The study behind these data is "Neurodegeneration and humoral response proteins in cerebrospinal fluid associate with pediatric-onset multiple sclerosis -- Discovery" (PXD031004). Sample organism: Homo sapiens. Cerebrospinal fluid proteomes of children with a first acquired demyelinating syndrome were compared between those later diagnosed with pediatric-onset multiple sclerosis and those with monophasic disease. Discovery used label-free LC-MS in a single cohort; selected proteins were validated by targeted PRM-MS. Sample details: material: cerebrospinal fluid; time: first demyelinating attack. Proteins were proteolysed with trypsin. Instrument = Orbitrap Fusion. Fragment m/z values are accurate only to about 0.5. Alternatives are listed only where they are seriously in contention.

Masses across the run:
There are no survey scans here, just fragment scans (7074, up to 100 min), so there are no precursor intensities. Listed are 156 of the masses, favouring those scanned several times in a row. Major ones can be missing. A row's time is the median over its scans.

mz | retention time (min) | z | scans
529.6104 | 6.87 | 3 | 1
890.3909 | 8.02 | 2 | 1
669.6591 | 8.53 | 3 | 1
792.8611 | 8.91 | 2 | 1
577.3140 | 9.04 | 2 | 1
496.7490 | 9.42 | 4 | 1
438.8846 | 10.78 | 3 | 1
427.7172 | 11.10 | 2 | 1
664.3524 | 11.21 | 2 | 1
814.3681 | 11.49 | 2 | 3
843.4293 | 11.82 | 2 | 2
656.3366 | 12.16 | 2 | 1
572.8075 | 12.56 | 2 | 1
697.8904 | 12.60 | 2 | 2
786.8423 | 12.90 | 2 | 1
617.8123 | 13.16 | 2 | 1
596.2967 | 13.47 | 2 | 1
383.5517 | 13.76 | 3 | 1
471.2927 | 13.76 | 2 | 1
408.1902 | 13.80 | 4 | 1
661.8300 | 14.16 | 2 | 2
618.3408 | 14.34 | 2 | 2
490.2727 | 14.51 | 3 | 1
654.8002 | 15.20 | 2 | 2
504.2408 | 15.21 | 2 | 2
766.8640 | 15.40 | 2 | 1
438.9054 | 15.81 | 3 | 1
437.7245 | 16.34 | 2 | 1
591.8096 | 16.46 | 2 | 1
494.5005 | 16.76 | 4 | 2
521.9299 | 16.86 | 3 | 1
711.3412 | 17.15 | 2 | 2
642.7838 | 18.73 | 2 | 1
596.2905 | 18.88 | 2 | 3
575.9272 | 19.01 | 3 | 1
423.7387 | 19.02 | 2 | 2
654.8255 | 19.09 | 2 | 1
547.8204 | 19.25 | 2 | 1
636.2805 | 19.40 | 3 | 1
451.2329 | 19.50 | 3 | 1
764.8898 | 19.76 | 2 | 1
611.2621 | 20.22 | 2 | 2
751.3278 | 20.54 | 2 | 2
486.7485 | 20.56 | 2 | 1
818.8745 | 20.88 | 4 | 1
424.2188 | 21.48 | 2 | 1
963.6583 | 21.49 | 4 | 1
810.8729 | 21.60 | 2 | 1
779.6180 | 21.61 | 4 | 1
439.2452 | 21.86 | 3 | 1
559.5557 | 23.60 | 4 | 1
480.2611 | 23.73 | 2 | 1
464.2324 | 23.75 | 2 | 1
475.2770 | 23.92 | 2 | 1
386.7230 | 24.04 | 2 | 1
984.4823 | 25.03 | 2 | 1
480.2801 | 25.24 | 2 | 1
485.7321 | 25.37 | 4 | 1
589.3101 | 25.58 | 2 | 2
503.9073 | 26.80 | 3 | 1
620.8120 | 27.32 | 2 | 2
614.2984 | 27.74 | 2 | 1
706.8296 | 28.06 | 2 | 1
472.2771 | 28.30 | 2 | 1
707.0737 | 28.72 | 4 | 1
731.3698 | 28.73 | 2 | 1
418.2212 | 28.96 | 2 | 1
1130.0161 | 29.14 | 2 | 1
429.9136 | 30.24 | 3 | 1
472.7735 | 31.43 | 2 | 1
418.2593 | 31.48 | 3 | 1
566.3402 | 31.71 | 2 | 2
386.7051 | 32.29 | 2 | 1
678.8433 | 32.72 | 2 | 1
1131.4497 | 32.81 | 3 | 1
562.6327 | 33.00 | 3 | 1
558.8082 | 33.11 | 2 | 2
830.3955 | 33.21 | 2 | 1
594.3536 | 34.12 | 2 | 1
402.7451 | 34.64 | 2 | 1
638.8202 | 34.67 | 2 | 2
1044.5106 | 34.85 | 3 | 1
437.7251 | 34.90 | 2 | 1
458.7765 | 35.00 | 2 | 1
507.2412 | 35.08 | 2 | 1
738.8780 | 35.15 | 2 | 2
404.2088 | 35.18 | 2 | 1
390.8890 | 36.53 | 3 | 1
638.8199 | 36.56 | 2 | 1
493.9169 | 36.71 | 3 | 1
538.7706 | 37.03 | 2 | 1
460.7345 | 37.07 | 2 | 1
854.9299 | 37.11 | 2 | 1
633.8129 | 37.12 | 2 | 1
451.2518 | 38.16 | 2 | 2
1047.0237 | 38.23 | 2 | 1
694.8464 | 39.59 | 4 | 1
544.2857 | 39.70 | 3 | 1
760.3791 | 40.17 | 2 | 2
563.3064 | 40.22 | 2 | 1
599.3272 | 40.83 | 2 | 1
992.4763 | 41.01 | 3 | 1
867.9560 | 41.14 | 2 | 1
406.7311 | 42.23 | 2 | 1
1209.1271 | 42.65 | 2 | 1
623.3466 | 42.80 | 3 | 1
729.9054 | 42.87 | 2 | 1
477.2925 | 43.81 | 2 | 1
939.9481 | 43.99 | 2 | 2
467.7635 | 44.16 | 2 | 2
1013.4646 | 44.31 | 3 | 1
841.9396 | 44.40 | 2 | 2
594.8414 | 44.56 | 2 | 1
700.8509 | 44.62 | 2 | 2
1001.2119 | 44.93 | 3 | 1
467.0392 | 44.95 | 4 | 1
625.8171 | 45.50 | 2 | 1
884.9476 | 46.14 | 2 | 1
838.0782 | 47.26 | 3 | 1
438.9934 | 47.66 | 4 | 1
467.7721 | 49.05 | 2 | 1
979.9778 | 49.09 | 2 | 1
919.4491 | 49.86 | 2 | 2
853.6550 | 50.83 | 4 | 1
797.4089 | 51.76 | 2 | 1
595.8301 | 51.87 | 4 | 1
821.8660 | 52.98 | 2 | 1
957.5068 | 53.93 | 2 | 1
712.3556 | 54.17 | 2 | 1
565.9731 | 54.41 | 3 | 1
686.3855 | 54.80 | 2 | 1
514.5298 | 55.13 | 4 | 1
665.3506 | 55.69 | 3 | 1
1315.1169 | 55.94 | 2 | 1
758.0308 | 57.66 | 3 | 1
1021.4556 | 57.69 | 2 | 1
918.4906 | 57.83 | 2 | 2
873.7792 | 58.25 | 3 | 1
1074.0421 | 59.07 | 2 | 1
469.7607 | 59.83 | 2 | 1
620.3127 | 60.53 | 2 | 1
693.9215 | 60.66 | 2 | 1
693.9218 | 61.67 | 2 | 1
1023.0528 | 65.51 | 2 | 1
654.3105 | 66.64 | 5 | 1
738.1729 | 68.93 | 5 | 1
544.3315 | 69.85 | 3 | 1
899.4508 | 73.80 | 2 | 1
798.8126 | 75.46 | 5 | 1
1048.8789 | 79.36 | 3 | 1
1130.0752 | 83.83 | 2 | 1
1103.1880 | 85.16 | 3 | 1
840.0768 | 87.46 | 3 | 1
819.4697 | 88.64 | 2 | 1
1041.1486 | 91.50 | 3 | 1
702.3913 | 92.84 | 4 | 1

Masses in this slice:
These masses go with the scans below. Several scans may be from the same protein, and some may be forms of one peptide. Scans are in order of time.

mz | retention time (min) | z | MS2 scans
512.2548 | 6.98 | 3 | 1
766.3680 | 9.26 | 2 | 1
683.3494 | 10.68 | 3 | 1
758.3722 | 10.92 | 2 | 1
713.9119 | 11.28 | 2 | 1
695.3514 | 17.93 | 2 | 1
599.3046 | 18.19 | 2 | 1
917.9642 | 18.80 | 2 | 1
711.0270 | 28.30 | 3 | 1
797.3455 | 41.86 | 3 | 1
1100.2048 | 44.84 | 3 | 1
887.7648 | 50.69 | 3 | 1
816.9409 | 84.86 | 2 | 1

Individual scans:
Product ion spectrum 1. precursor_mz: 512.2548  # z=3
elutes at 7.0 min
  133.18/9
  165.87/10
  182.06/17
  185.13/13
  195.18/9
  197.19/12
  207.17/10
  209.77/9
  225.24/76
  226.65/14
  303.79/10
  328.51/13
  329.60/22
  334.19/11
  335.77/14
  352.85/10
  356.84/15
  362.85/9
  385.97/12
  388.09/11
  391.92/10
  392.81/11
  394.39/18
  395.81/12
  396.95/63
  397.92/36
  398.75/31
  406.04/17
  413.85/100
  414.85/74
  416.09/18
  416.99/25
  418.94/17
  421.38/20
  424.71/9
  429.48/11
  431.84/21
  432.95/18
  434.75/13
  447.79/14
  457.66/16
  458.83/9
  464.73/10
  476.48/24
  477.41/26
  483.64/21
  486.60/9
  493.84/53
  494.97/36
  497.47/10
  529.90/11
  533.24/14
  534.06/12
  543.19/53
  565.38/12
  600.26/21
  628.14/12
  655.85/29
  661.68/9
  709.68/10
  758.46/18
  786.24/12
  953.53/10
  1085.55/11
Suggested sequence: SHPEPQTPKDSPSK, 0.99
Protein: Trans-Golgi network integral membrane protein 2 (TGOLN2, O43493)
Peak assignments: 225.24 [b2]; 543.19 [y10^2]; 655.85 [y12^2]; 758.46 [y7]; 533.24 [y5]; 197.19 [a2]; 207.17 [b2-H2O]; 209.77 [y4^2]

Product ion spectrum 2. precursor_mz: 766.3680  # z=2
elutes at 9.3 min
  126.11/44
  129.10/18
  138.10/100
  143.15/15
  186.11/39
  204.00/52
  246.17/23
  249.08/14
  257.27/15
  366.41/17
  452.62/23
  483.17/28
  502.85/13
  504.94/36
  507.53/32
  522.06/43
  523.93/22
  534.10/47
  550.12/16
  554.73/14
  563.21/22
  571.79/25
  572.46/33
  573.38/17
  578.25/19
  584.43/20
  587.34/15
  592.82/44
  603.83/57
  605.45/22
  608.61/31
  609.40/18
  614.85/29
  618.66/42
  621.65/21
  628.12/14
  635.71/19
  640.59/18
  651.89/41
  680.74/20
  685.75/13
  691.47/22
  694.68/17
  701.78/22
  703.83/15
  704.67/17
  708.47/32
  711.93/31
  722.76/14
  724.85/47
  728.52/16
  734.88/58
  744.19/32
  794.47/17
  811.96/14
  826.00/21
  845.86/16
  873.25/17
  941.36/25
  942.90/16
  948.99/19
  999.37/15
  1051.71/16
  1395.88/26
Suggested sequence: M[Oxidation]EKEYGSLKDSTK, 0.90
Protein: Secretogranin-3 (SCG3, Q8WXD2)
Peak assignments: 534.10 [b4]; 691.47 [y6]; 578.25 [y5]; 129.10 [y1-H2O]; 249.08 [a2]

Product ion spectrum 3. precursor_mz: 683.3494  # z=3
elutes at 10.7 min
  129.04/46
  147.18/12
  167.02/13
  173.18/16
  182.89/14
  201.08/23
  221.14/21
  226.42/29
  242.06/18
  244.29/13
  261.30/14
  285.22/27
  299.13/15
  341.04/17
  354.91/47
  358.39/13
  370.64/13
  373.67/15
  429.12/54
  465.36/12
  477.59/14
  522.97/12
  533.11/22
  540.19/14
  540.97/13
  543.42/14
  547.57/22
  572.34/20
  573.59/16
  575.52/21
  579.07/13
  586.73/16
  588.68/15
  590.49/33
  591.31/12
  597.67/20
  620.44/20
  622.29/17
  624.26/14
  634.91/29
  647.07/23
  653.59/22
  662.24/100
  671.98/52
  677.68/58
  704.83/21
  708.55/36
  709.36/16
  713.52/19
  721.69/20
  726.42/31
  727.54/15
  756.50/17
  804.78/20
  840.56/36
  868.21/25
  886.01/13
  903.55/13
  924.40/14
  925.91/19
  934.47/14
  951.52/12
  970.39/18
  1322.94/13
Suggested sequence: EALKFHPQKEAENQHNK, 0.99
Protein: Beta-1,4-glucuronyltransferase 1 (B4GAT1, O43505)
Peak assignments: 662.24 [y11^2]; 677.68 [precursor-H2O^3]; 129.04 [y1-H2O]; 840.56 [y7]; 708.55 [b6-H2O]; 726.42 [b6]; 868.21 [y14^2]; 201.08 [b2]; 704.83 [b12^2]; 572.34 [b5-NH3]; 622.29 [y5-H2O]; 709.36 [b6-H2O+i]; 173.18 [a2]; 727.54 [b6+i]; 261.30 [y2]; 540.19 [b9^2 or y9-H2O^2]; 924.40 [y15^2]; 147.18 [y1]; 951.52 [b8 or b16^2]

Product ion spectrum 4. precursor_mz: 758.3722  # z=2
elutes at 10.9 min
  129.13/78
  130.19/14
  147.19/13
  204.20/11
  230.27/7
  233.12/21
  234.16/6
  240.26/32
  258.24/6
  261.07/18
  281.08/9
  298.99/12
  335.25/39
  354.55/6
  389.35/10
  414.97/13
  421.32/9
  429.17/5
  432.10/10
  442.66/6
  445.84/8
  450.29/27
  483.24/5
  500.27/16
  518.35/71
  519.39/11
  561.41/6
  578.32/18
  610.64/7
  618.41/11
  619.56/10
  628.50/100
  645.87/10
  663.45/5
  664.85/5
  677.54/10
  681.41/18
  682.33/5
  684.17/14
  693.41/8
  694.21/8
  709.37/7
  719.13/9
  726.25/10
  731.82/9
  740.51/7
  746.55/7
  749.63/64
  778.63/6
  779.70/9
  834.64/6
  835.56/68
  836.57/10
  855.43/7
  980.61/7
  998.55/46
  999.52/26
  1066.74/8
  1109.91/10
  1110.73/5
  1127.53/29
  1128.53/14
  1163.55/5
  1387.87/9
Suggested sequence: MEKEYGSLKDSTK, 0.99
Protein: Secretogranin-3 (SCG3, Q8WXD2)
Peak assignments: 628.50 [y11^2]; 129.13 [y1-H2O]; 518.35 [b4]; 835.56 [y8]; 749.63 [precursor-H2O^2]; 998.55 [y9]; 335.25 [y3]; 1127.53 [y10]; 450.29 [y4]; 999.52 [y9+i]; 233.12 [a2]; 261.07 [b2]; 578.32 [y5]; 681.41 [b5]; 500.27 [b4-H2O]; 1128.53 [y10+i]; 147.19 [y1]; 519.39 [b4+i]; 389.35 [b3]; 836.57 [y8+i]; 1066.74 [b9]; 230.27 [y2-H2O]; 980.61 [y9-H2O]; 778.63 [y7]; 561.41 [y5-NH3]; 663.45 [b5-H2O]; 682.33 [b5+i]; 1163.55 [b10-H2O]

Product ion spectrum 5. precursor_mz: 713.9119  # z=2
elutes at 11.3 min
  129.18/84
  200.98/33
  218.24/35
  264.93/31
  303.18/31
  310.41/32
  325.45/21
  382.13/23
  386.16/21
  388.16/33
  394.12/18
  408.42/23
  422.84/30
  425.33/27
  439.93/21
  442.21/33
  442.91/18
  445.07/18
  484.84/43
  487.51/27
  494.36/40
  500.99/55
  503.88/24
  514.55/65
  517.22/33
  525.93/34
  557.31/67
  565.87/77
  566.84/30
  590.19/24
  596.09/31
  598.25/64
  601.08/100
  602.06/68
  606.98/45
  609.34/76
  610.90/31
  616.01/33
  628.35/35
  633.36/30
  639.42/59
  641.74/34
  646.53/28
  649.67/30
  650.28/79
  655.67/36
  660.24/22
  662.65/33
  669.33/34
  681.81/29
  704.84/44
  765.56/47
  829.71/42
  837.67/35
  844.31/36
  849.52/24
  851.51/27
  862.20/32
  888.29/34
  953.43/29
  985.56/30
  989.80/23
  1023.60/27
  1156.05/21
Suggested sequence: KKNAPPEPVPPPR, 0.90
Protein: Neurosecretory protein VGF (VGF, O15240)
Peak assignments: 765.56 [b7]; 704.84 [precursor-H2O^2]; 888.29 [y8]; 442.21 [b4]; 662.65 [y6]; 985.56 [y9]; 425.33 [b4-NH3]; 445.07 [y8^2]

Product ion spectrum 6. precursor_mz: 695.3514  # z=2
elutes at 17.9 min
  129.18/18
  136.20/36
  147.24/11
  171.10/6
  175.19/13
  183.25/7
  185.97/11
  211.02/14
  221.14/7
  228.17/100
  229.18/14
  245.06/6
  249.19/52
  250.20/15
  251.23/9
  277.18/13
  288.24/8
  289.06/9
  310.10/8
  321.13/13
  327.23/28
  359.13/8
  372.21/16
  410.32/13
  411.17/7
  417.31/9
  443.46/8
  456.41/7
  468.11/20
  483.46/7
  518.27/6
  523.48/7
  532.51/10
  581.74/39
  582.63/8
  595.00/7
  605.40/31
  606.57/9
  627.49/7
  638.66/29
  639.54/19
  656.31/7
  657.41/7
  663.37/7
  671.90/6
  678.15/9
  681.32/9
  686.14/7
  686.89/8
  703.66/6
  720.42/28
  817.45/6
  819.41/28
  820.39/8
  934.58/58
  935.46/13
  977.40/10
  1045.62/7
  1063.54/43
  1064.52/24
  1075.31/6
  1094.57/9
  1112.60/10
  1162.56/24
Suggested sequence: LNVEDVDSTKNR, 0.99
Protein: Secretogranin-3 (SCG3, Q8WXD2)
Peak assignments: 228.17 [b2]; 934.58 [y8]; 1063.54 [y9]; 581.74 [y10^2]; 605.40 [y5]; 720.42 [y6]; 327.23 [b3]; 819.41 [y7]; 1162.56 [y10]; 1064.52 [y9+i]; 175.19 [y1]; 935.46 [y8+i]; 410.32 [y7^2]; 532.51 [y9^2]; 417.31 [y3]; 606.57 [y5+i]; 289.06 [y2]; 820.39 [y7+i]; 523.48 [y9-H2O^2]; 456.41 [b4]; 1045.62 [y9-H2O]; 518.27 [y4]

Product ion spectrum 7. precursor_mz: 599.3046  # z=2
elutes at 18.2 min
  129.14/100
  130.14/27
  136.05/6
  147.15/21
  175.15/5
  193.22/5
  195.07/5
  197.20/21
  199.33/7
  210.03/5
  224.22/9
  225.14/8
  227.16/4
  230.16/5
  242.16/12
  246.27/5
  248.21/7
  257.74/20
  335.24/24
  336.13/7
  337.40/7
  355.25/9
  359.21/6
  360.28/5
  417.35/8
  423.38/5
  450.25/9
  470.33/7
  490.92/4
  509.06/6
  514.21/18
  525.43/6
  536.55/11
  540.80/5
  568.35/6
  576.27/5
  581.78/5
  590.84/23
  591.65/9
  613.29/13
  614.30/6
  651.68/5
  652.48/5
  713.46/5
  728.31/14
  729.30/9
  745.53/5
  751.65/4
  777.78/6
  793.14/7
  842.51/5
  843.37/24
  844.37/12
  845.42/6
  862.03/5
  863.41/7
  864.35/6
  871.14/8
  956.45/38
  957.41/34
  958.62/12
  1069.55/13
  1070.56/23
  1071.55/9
Suggested sequence: KLIDDYDSTK, 0.99
Protein: Secretogranin-3 (SCG3, Q8WXD2)
Peak assignments: 129.14 [y1-H2O]; 956.45 [y8]; 843.37 [y7]; 335.24 [y3]; 147.15 [y1]; 728.31 [y6]; 613.29 [y5]; 1069.55 [y9]; 242.16 [b2]; 844.37 [y7+i]; 355.25 [b3]; 224.22 [b2-H2O]; 450.25 [y4]; 470.33 [b4]; 248.21 [y2]; 337.40 [b3-H2O]; 863.41 [b7]; 614.30 [y5+i]; 568.35 [b5-NH3]; 136.05 [immonium Y]; 230.16 [y2-H2O]

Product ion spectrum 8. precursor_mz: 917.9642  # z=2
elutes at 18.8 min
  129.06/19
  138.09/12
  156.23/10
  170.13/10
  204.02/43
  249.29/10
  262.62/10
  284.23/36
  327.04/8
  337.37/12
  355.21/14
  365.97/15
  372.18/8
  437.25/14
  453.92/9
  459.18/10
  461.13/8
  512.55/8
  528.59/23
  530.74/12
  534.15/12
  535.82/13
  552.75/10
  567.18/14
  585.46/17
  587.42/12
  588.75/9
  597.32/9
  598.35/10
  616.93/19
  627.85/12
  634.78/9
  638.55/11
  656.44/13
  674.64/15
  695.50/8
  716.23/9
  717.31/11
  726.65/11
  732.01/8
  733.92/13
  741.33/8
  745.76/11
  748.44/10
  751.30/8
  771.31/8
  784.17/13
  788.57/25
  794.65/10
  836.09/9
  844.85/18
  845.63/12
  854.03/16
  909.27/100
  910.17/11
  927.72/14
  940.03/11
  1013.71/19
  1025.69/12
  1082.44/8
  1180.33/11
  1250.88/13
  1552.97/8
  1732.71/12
Suggested sequence: KLIDDYDSTKSGLDHK, 0.99
Protein: Secretogranin-3 (SCG3, Q8WXD2)
Peak assignments: 909.27 [precursor-H2O^2]; 284.23 [y2]; 129.06 [y1-H2O]; 585.46 [b5]; 854.03 [y15^2]; 355.21 [b3]; 1250.88 [y11]; 656.44 [y6]; 337.37 [b3-H2O]; 748.44 [b6]; 512.55 [y4]; 732.01 [y13-H2O^2]

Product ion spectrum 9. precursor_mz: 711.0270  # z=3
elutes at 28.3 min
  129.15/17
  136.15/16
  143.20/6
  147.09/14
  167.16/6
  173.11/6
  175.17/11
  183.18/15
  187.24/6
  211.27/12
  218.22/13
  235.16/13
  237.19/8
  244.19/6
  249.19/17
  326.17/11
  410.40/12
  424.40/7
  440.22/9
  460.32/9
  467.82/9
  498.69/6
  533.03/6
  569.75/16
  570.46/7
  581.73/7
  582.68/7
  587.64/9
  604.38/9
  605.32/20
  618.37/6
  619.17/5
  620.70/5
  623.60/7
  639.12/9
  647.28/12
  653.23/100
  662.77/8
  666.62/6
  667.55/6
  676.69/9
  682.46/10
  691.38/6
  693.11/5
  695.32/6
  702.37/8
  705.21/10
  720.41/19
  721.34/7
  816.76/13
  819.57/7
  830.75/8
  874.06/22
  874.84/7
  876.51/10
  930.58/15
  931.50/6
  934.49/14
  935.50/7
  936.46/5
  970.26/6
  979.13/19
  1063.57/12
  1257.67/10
Relative to scan 6, the neutral mass is about 741.37 Da heavier. The peaks in common include that scan's y1, y5, y6, y7, y7^2, y8, y9 and y10^2.
Suggested sequence: SSPLDNKLNVEDVDSTKNR, 0.99
Protein: Secretogranin-3 (SCG3, Q8WXD2)
Peak assignments: 653.23 [y17^3 or b18^3]; 874.06 [y15^2]; 605.32 [y5]; 979.13 [b18^2 or y17^2]; 720.41 [y6]; 930.58 [y16^2]; 934.49 [y8]; 147.09 [a2]; 816.76 [y14^2]; 1063.57 [y9]; 410.40 [y7^2]; 175.17 [y1]; 705.21 [precursor-H2O^3]; 682.46 [y18^3]; 639.12 [y11^2]; 467.82 [y8^2]; 702.37 [y6-H2O]; 819.57 [y7]; 581.73 [y10^2]; 721.34 [y6+i]; 935.50 [y8+i]; 695.32 [y12^2]; 244.19 [a3]; 620.70 [y16^3]

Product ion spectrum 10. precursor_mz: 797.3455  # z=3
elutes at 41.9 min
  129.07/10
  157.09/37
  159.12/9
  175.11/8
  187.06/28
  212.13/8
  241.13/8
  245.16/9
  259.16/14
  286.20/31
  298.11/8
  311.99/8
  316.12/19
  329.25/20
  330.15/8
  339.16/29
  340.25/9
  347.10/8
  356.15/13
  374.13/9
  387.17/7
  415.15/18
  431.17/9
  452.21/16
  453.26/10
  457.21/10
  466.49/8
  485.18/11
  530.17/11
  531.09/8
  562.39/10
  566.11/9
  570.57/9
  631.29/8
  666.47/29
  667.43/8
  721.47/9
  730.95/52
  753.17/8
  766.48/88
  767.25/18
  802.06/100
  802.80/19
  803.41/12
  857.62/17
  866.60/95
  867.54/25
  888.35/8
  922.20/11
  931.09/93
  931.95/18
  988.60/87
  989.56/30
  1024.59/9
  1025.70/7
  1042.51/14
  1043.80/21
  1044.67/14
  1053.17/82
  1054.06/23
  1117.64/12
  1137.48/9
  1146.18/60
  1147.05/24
Suggested sequence: VGEEDEEAAEAEAEAEEAERAR, 0.99
Protein: Neurosecretory protein VGF (VGF, O15240)
Peak assignments: 802.06 [y15^2]; 866.60 [y16^2]; 931.09 [y17^2]; 766.48 [y14^2]; 988.60 [y18^2]; 1053.17 [y19^2]; 1146.18 [y21^2]; 730.95 [y13^2]; 157.09 [b2]; 286.20 [b3]; 666.47 [y12^2]; 415.15 [b4]; 1042.51 [y9-H2O]; 1117.64 [y20^2]; 530.17 [b5]; 129.07 [a2]; 721.47 [b14-H2O^2]; 566.11 [b11^2 or y10^2]; 175.11 [y1]; 466.49 [y8^2]; 631.29 [y11^2 or a6]; 387.17 [a4]

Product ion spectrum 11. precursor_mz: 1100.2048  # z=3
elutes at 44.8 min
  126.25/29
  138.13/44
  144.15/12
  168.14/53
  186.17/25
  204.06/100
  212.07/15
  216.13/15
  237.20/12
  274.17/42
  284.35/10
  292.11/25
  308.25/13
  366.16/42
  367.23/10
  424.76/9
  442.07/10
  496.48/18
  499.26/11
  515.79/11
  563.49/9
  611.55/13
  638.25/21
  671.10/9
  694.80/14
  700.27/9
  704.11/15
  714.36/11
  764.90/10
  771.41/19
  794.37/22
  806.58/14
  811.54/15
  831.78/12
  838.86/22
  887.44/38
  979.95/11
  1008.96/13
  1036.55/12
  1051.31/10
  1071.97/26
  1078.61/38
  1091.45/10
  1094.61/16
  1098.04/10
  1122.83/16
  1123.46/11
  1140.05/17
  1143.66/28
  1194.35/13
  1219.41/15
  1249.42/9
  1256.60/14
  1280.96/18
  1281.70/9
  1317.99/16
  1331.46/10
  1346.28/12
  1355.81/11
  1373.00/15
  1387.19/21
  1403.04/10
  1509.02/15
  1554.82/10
Suggested sequence: SGLDHKFQDDPDGLHQLDGTPLTAEDIVHK, 0.90
Protein: Secretogranin-3 (SCG3, Q8WXD2)
Peak assignments: 1078.61 [y20^2]; 1143.66 [b10]; 496.48 [y4]; 1280.96 [y12]; 1122.83 [y10]; 1094.61 [precursor-H2O^3]; 1509.02 [y14]; 811.54 [y7]; 611.55 [y5]; 1355.81 [b12]; 284.35 [y2]; 1331.46 [y24^2]

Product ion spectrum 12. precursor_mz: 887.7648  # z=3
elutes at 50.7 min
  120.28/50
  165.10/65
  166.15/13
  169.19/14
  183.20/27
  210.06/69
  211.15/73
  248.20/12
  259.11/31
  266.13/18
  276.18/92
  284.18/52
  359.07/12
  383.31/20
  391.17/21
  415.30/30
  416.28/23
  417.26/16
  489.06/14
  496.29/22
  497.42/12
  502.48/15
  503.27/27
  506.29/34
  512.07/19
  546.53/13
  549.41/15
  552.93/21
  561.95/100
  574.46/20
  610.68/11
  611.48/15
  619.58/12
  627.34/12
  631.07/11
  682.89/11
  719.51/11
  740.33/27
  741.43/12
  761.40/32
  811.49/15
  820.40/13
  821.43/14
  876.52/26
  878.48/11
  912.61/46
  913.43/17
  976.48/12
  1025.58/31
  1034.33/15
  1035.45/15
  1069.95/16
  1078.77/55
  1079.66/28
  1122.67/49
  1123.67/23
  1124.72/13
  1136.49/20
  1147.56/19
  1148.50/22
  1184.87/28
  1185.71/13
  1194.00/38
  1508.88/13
Relative to scan 11, this peptide measures about 637.32 Da lighter. Recurring here: that scan's y2, y4, y5, y7, y10, y14 and y20^2. Moved by the same mass: that scan's b10 to 506.29 (b4 here).
Suggested sequence: FQDDPDGLHQLDGTPLTAEDIVHK, 0.99
Protein: Secretogranin-3 (SCG3, Q8WXD2)
Peak assignments: 561.95 [y10^2]; 276.18 [b2]; 1078.77 [y20^2]; 284.18 [y2]; 120.28 [immonium F]; 1122.67 [y10]; 912.61 [y8]; 1194.00 [y22^2]; 506.29 [b4]; 761.40 [b14-H2O^2]; 259.11 [b2-NH3]; 1025.58 [y9]; 740.33 [y6]; 1123.67 [y10+i]; 496.29 [y4]; 391.17 [b3]; 383.31 [y3]; 1136.49 [b10-NH3 or y21^2]; 266.13 [y2-H2O]; 913.43 [y8+i]; 611.48 [y5]; 811.49 [y7]; 1508.88 [y14]; 546.53 [y15^3]; 248.20 [a2]; 741.43 [y6+i]

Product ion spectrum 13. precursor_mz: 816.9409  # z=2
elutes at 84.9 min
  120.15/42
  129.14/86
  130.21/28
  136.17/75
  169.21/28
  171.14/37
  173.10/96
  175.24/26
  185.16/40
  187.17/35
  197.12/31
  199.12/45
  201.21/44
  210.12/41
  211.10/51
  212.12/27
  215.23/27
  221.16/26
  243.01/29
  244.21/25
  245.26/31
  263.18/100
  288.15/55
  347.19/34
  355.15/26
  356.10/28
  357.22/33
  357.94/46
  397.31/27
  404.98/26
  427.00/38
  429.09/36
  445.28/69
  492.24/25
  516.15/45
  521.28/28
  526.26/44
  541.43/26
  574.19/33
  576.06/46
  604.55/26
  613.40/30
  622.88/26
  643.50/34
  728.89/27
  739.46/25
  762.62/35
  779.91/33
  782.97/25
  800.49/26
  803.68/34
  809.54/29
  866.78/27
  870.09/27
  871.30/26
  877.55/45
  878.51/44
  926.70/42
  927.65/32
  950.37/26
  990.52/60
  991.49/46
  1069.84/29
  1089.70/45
Suggested sequence: SLEDVVIDIQSSLSK, 0.99
Protein: MANSC domain-containing protein 1 (MANSC1, Q9H8J5)
Peak assignments: 173.10 [a2]; 129.14 [y1-H2O]; 445.28 [b4]; 990.52 [y9]; 991.49 [y9+i]; 877.55 [y8]; 1089.70 [y10]; 201.21 [b2]; 762.62 [y7]; 347.19 [y3]; 521.28 [y5]

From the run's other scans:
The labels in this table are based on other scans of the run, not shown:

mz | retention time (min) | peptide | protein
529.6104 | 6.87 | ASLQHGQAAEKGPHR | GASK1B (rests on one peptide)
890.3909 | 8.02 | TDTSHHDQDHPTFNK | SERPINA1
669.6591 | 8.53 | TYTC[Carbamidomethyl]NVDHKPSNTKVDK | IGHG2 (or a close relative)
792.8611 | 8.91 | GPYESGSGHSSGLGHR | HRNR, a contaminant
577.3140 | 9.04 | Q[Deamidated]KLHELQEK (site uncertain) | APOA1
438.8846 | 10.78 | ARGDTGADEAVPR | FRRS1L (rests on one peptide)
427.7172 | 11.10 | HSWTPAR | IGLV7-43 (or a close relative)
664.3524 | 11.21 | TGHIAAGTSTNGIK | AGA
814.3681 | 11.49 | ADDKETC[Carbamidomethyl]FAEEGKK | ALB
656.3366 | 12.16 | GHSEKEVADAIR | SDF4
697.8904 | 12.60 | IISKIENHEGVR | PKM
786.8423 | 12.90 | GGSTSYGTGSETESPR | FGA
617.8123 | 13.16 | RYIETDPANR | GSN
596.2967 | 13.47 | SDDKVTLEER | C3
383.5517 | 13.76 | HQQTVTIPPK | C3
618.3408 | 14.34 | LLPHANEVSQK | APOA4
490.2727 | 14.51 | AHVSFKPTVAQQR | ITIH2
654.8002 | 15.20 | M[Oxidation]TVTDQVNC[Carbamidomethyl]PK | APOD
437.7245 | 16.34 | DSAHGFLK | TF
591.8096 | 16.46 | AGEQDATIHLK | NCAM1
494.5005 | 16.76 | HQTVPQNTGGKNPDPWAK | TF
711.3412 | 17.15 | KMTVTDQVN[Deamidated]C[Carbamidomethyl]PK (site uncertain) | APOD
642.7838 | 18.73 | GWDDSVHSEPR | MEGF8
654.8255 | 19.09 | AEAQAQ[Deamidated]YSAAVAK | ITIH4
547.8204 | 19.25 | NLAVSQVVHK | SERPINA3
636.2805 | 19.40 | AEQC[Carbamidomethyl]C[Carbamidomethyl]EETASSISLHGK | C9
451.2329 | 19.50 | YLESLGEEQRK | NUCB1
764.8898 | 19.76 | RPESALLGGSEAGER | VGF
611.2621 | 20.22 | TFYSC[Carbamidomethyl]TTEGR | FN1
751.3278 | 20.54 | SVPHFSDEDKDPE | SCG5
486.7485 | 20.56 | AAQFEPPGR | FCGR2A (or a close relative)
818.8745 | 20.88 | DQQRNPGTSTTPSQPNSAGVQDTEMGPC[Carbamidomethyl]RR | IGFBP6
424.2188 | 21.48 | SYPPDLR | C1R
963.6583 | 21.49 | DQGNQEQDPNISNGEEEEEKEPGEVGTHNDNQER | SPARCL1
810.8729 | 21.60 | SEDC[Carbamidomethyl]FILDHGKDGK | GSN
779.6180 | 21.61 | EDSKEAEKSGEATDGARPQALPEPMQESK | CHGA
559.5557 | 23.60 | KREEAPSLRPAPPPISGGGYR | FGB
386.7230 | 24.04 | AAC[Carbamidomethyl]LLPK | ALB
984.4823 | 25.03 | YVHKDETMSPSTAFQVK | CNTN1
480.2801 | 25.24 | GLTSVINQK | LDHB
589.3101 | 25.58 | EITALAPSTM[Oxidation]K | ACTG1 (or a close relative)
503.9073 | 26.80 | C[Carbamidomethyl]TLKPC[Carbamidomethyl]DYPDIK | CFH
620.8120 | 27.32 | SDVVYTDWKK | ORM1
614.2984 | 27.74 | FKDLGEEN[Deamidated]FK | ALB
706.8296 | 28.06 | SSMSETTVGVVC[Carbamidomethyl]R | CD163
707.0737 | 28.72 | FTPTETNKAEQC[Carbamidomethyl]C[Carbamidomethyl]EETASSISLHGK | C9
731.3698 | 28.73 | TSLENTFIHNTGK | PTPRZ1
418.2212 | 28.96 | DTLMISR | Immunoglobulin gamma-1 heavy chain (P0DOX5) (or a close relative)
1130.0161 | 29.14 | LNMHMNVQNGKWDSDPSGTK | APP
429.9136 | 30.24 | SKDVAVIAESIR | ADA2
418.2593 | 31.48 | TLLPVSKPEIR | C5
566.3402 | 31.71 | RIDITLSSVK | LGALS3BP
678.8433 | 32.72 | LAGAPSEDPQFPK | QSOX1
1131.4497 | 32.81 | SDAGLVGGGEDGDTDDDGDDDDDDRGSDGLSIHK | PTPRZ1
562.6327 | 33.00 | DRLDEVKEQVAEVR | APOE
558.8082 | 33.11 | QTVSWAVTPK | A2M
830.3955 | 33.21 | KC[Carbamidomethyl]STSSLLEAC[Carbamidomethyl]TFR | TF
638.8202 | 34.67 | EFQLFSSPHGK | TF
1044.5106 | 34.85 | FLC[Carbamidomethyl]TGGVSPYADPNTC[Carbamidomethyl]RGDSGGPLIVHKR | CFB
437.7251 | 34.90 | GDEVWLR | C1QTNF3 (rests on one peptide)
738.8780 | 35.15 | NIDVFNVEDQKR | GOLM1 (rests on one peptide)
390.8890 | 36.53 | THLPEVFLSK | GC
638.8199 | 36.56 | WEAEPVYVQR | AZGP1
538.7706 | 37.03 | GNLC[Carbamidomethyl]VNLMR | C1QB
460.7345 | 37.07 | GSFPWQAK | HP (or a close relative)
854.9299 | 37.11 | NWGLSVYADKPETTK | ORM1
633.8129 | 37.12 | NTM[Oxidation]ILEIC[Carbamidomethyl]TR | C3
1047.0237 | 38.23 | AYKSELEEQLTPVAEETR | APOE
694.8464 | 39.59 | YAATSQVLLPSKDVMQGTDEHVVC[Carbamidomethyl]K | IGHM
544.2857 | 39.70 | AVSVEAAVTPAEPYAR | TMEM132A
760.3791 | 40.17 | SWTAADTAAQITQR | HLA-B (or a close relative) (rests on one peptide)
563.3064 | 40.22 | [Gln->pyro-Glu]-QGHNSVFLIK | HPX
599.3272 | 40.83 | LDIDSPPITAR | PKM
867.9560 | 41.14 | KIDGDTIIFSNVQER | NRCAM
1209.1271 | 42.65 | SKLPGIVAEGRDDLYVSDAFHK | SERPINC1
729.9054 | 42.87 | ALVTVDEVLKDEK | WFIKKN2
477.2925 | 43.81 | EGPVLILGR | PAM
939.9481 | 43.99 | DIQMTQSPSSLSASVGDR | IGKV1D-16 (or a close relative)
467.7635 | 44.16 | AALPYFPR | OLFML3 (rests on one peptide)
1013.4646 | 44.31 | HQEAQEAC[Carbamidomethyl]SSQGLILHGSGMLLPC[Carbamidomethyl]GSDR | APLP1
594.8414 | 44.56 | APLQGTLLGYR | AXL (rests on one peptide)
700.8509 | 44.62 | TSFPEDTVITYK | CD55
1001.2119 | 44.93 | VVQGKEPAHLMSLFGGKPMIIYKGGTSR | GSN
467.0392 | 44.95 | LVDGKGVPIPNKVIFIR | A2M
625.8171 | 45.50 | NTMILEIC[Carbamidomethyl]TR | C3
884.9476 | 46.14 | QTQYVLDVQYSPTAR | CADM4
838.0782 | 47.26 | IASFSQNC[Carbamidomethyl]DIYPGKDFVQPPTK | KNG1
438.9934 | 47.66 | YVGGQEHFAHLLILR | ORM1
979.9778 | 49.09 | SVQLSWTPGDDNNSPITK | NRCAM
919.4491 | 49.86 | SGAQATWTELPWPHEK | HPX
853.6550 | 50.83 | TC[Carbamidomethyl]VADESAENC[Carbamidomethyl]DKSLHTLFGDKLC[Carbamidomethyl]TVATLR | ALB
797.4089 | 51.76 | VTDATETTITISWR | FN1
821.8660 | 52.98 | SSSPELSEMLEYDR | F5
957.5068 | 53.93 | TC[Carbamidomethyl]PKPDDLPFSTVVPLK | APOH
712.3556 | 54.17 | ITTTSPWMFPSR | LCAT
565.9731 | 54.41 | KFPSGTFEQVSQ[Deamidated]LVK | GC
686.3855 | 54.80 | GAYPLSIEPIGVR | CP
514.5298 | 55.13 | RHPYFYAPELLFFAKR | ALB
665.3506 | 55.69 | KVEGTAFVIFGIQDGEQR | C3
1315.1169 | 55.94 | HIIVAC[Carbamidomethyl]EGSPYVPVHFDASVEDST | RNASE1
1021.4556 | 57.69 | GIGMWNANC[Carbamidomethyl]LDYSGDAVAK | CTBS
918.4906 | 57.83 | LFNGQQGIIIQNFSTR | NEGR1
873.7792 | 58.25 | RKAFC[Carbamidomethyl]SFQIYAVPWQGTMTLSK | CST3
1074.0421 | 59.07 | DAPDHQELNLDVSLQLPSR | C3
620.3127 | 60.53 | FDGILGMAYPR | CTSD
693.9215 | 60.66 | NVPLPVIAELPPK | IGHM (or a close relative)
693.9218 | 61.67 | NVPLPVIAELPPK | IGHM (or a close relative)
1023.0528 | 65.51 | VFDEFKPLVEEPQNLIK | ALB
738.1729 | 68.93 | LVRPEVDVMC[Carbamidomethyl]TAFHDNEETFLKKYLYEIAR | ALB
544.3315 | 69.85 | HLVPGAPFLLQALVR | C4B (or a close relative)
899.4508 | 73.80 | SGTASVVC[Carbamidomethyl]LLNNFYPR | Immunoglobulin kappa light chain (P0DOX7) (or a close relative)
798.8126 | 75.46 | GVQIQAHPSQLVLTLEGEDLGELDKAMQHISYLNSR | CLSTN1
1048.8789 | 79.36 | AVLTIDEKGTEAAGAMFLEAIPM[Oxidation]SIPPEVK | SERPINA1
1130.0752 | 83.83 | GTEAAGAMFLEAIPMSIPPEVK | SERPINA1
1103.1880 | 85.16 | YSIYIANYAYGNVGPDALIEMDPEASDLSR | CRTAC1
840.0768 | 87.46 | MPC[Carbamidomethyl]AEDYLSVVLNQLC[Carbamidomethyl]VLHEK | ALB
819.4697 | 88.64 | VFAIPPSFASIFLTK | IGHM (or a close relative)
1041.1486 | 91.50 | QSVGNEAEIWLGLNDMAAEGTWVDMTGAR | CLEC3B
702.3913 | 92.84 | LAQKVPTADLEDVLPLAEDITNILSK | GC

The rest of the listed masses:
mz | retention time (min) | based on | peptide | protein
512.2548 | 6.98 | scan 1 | SHPEPQTPKDSPSK | TGOLN2
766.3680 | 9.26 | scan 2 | M[Oxidation]EKEYGSLKDSTK | SCG3
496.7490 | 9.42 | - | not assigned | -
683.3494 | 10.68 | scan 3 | EALKFHPQKEAENQHNK | B4GAT1
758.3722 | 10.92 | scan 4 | MEKEYGSLKDSTK | SCG3
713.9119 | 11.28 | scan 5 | KKNAPPEPVPPPR | VGF
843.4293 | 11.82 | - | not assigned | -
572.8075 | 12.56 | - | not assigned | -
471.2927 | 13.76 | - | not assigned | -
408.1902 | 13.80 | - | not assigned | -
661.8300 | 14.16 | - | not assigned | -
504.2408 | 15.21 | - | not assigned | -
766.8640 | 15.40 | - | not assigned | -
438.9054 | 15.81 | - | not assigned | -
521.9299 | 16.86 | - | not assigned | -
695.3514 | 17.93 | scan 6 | LNVEDVDSTKNR | SCG3
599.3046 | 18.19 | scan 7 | KLIDDYDSTK | SCG3
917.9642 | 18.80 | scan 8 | KLIDDYDSTKSGLDHK | SCG3
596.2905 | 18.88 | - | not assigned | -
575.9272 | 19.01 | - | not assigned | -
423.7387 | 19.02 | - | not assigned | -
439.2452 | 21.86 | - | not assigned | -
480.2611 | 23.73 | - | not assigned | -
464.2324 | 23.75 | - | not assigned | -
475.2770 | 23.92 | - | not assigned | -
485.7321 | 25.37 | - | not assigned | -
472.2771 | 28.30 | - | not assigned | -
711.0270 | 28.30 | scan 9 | SSPLDNKLNVEDVDSTKNR | SCG3
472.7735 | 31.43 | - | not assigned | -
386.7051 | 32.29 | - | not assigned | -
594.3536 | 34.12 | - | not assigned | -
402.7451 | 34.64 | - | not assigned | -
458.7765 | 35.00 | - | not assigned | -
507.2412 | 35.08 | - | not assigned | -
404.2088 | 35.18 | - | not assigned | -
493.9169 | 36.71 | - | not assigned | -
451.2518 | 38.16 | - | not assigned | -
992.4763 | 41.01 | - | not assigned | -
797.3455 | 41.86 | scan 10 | VGEEDEEAAEAEAEAEEAERAR | VGF
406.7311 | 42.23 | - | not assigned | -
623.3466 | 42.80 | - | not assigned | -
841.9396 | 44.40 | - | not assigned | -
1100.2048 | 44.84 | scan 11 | SGLDHKFQDDPDGLHQLDGTPLTAEDIVHK | SCG3
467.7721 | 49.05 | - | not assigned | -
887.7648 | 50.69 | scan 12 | FQDDPDGLHQLDGTPLTAEDIVHK | SCG3
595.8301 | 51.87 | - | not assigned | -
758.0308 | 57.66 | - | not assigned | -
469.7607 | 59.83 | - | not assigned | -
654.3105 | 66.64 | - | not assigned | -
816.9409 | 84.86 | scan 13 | SLEDVVIDIQSSLSK | MANSC1

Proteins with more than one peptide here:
- Scans 2, 4, 6, 7, 8, 9, 11 and 12: 7 peptides of Secretogranin-3 (SCG3, Q8WXD2). These scans cover residues 96-154 and 376-388 of its 468 residues.
- Scans 5 and 10: 2 peptides of Neurosecretory protein VGF (VGF, O15240). These scans cover residues 378-399 and 483-495 of its 615 residues.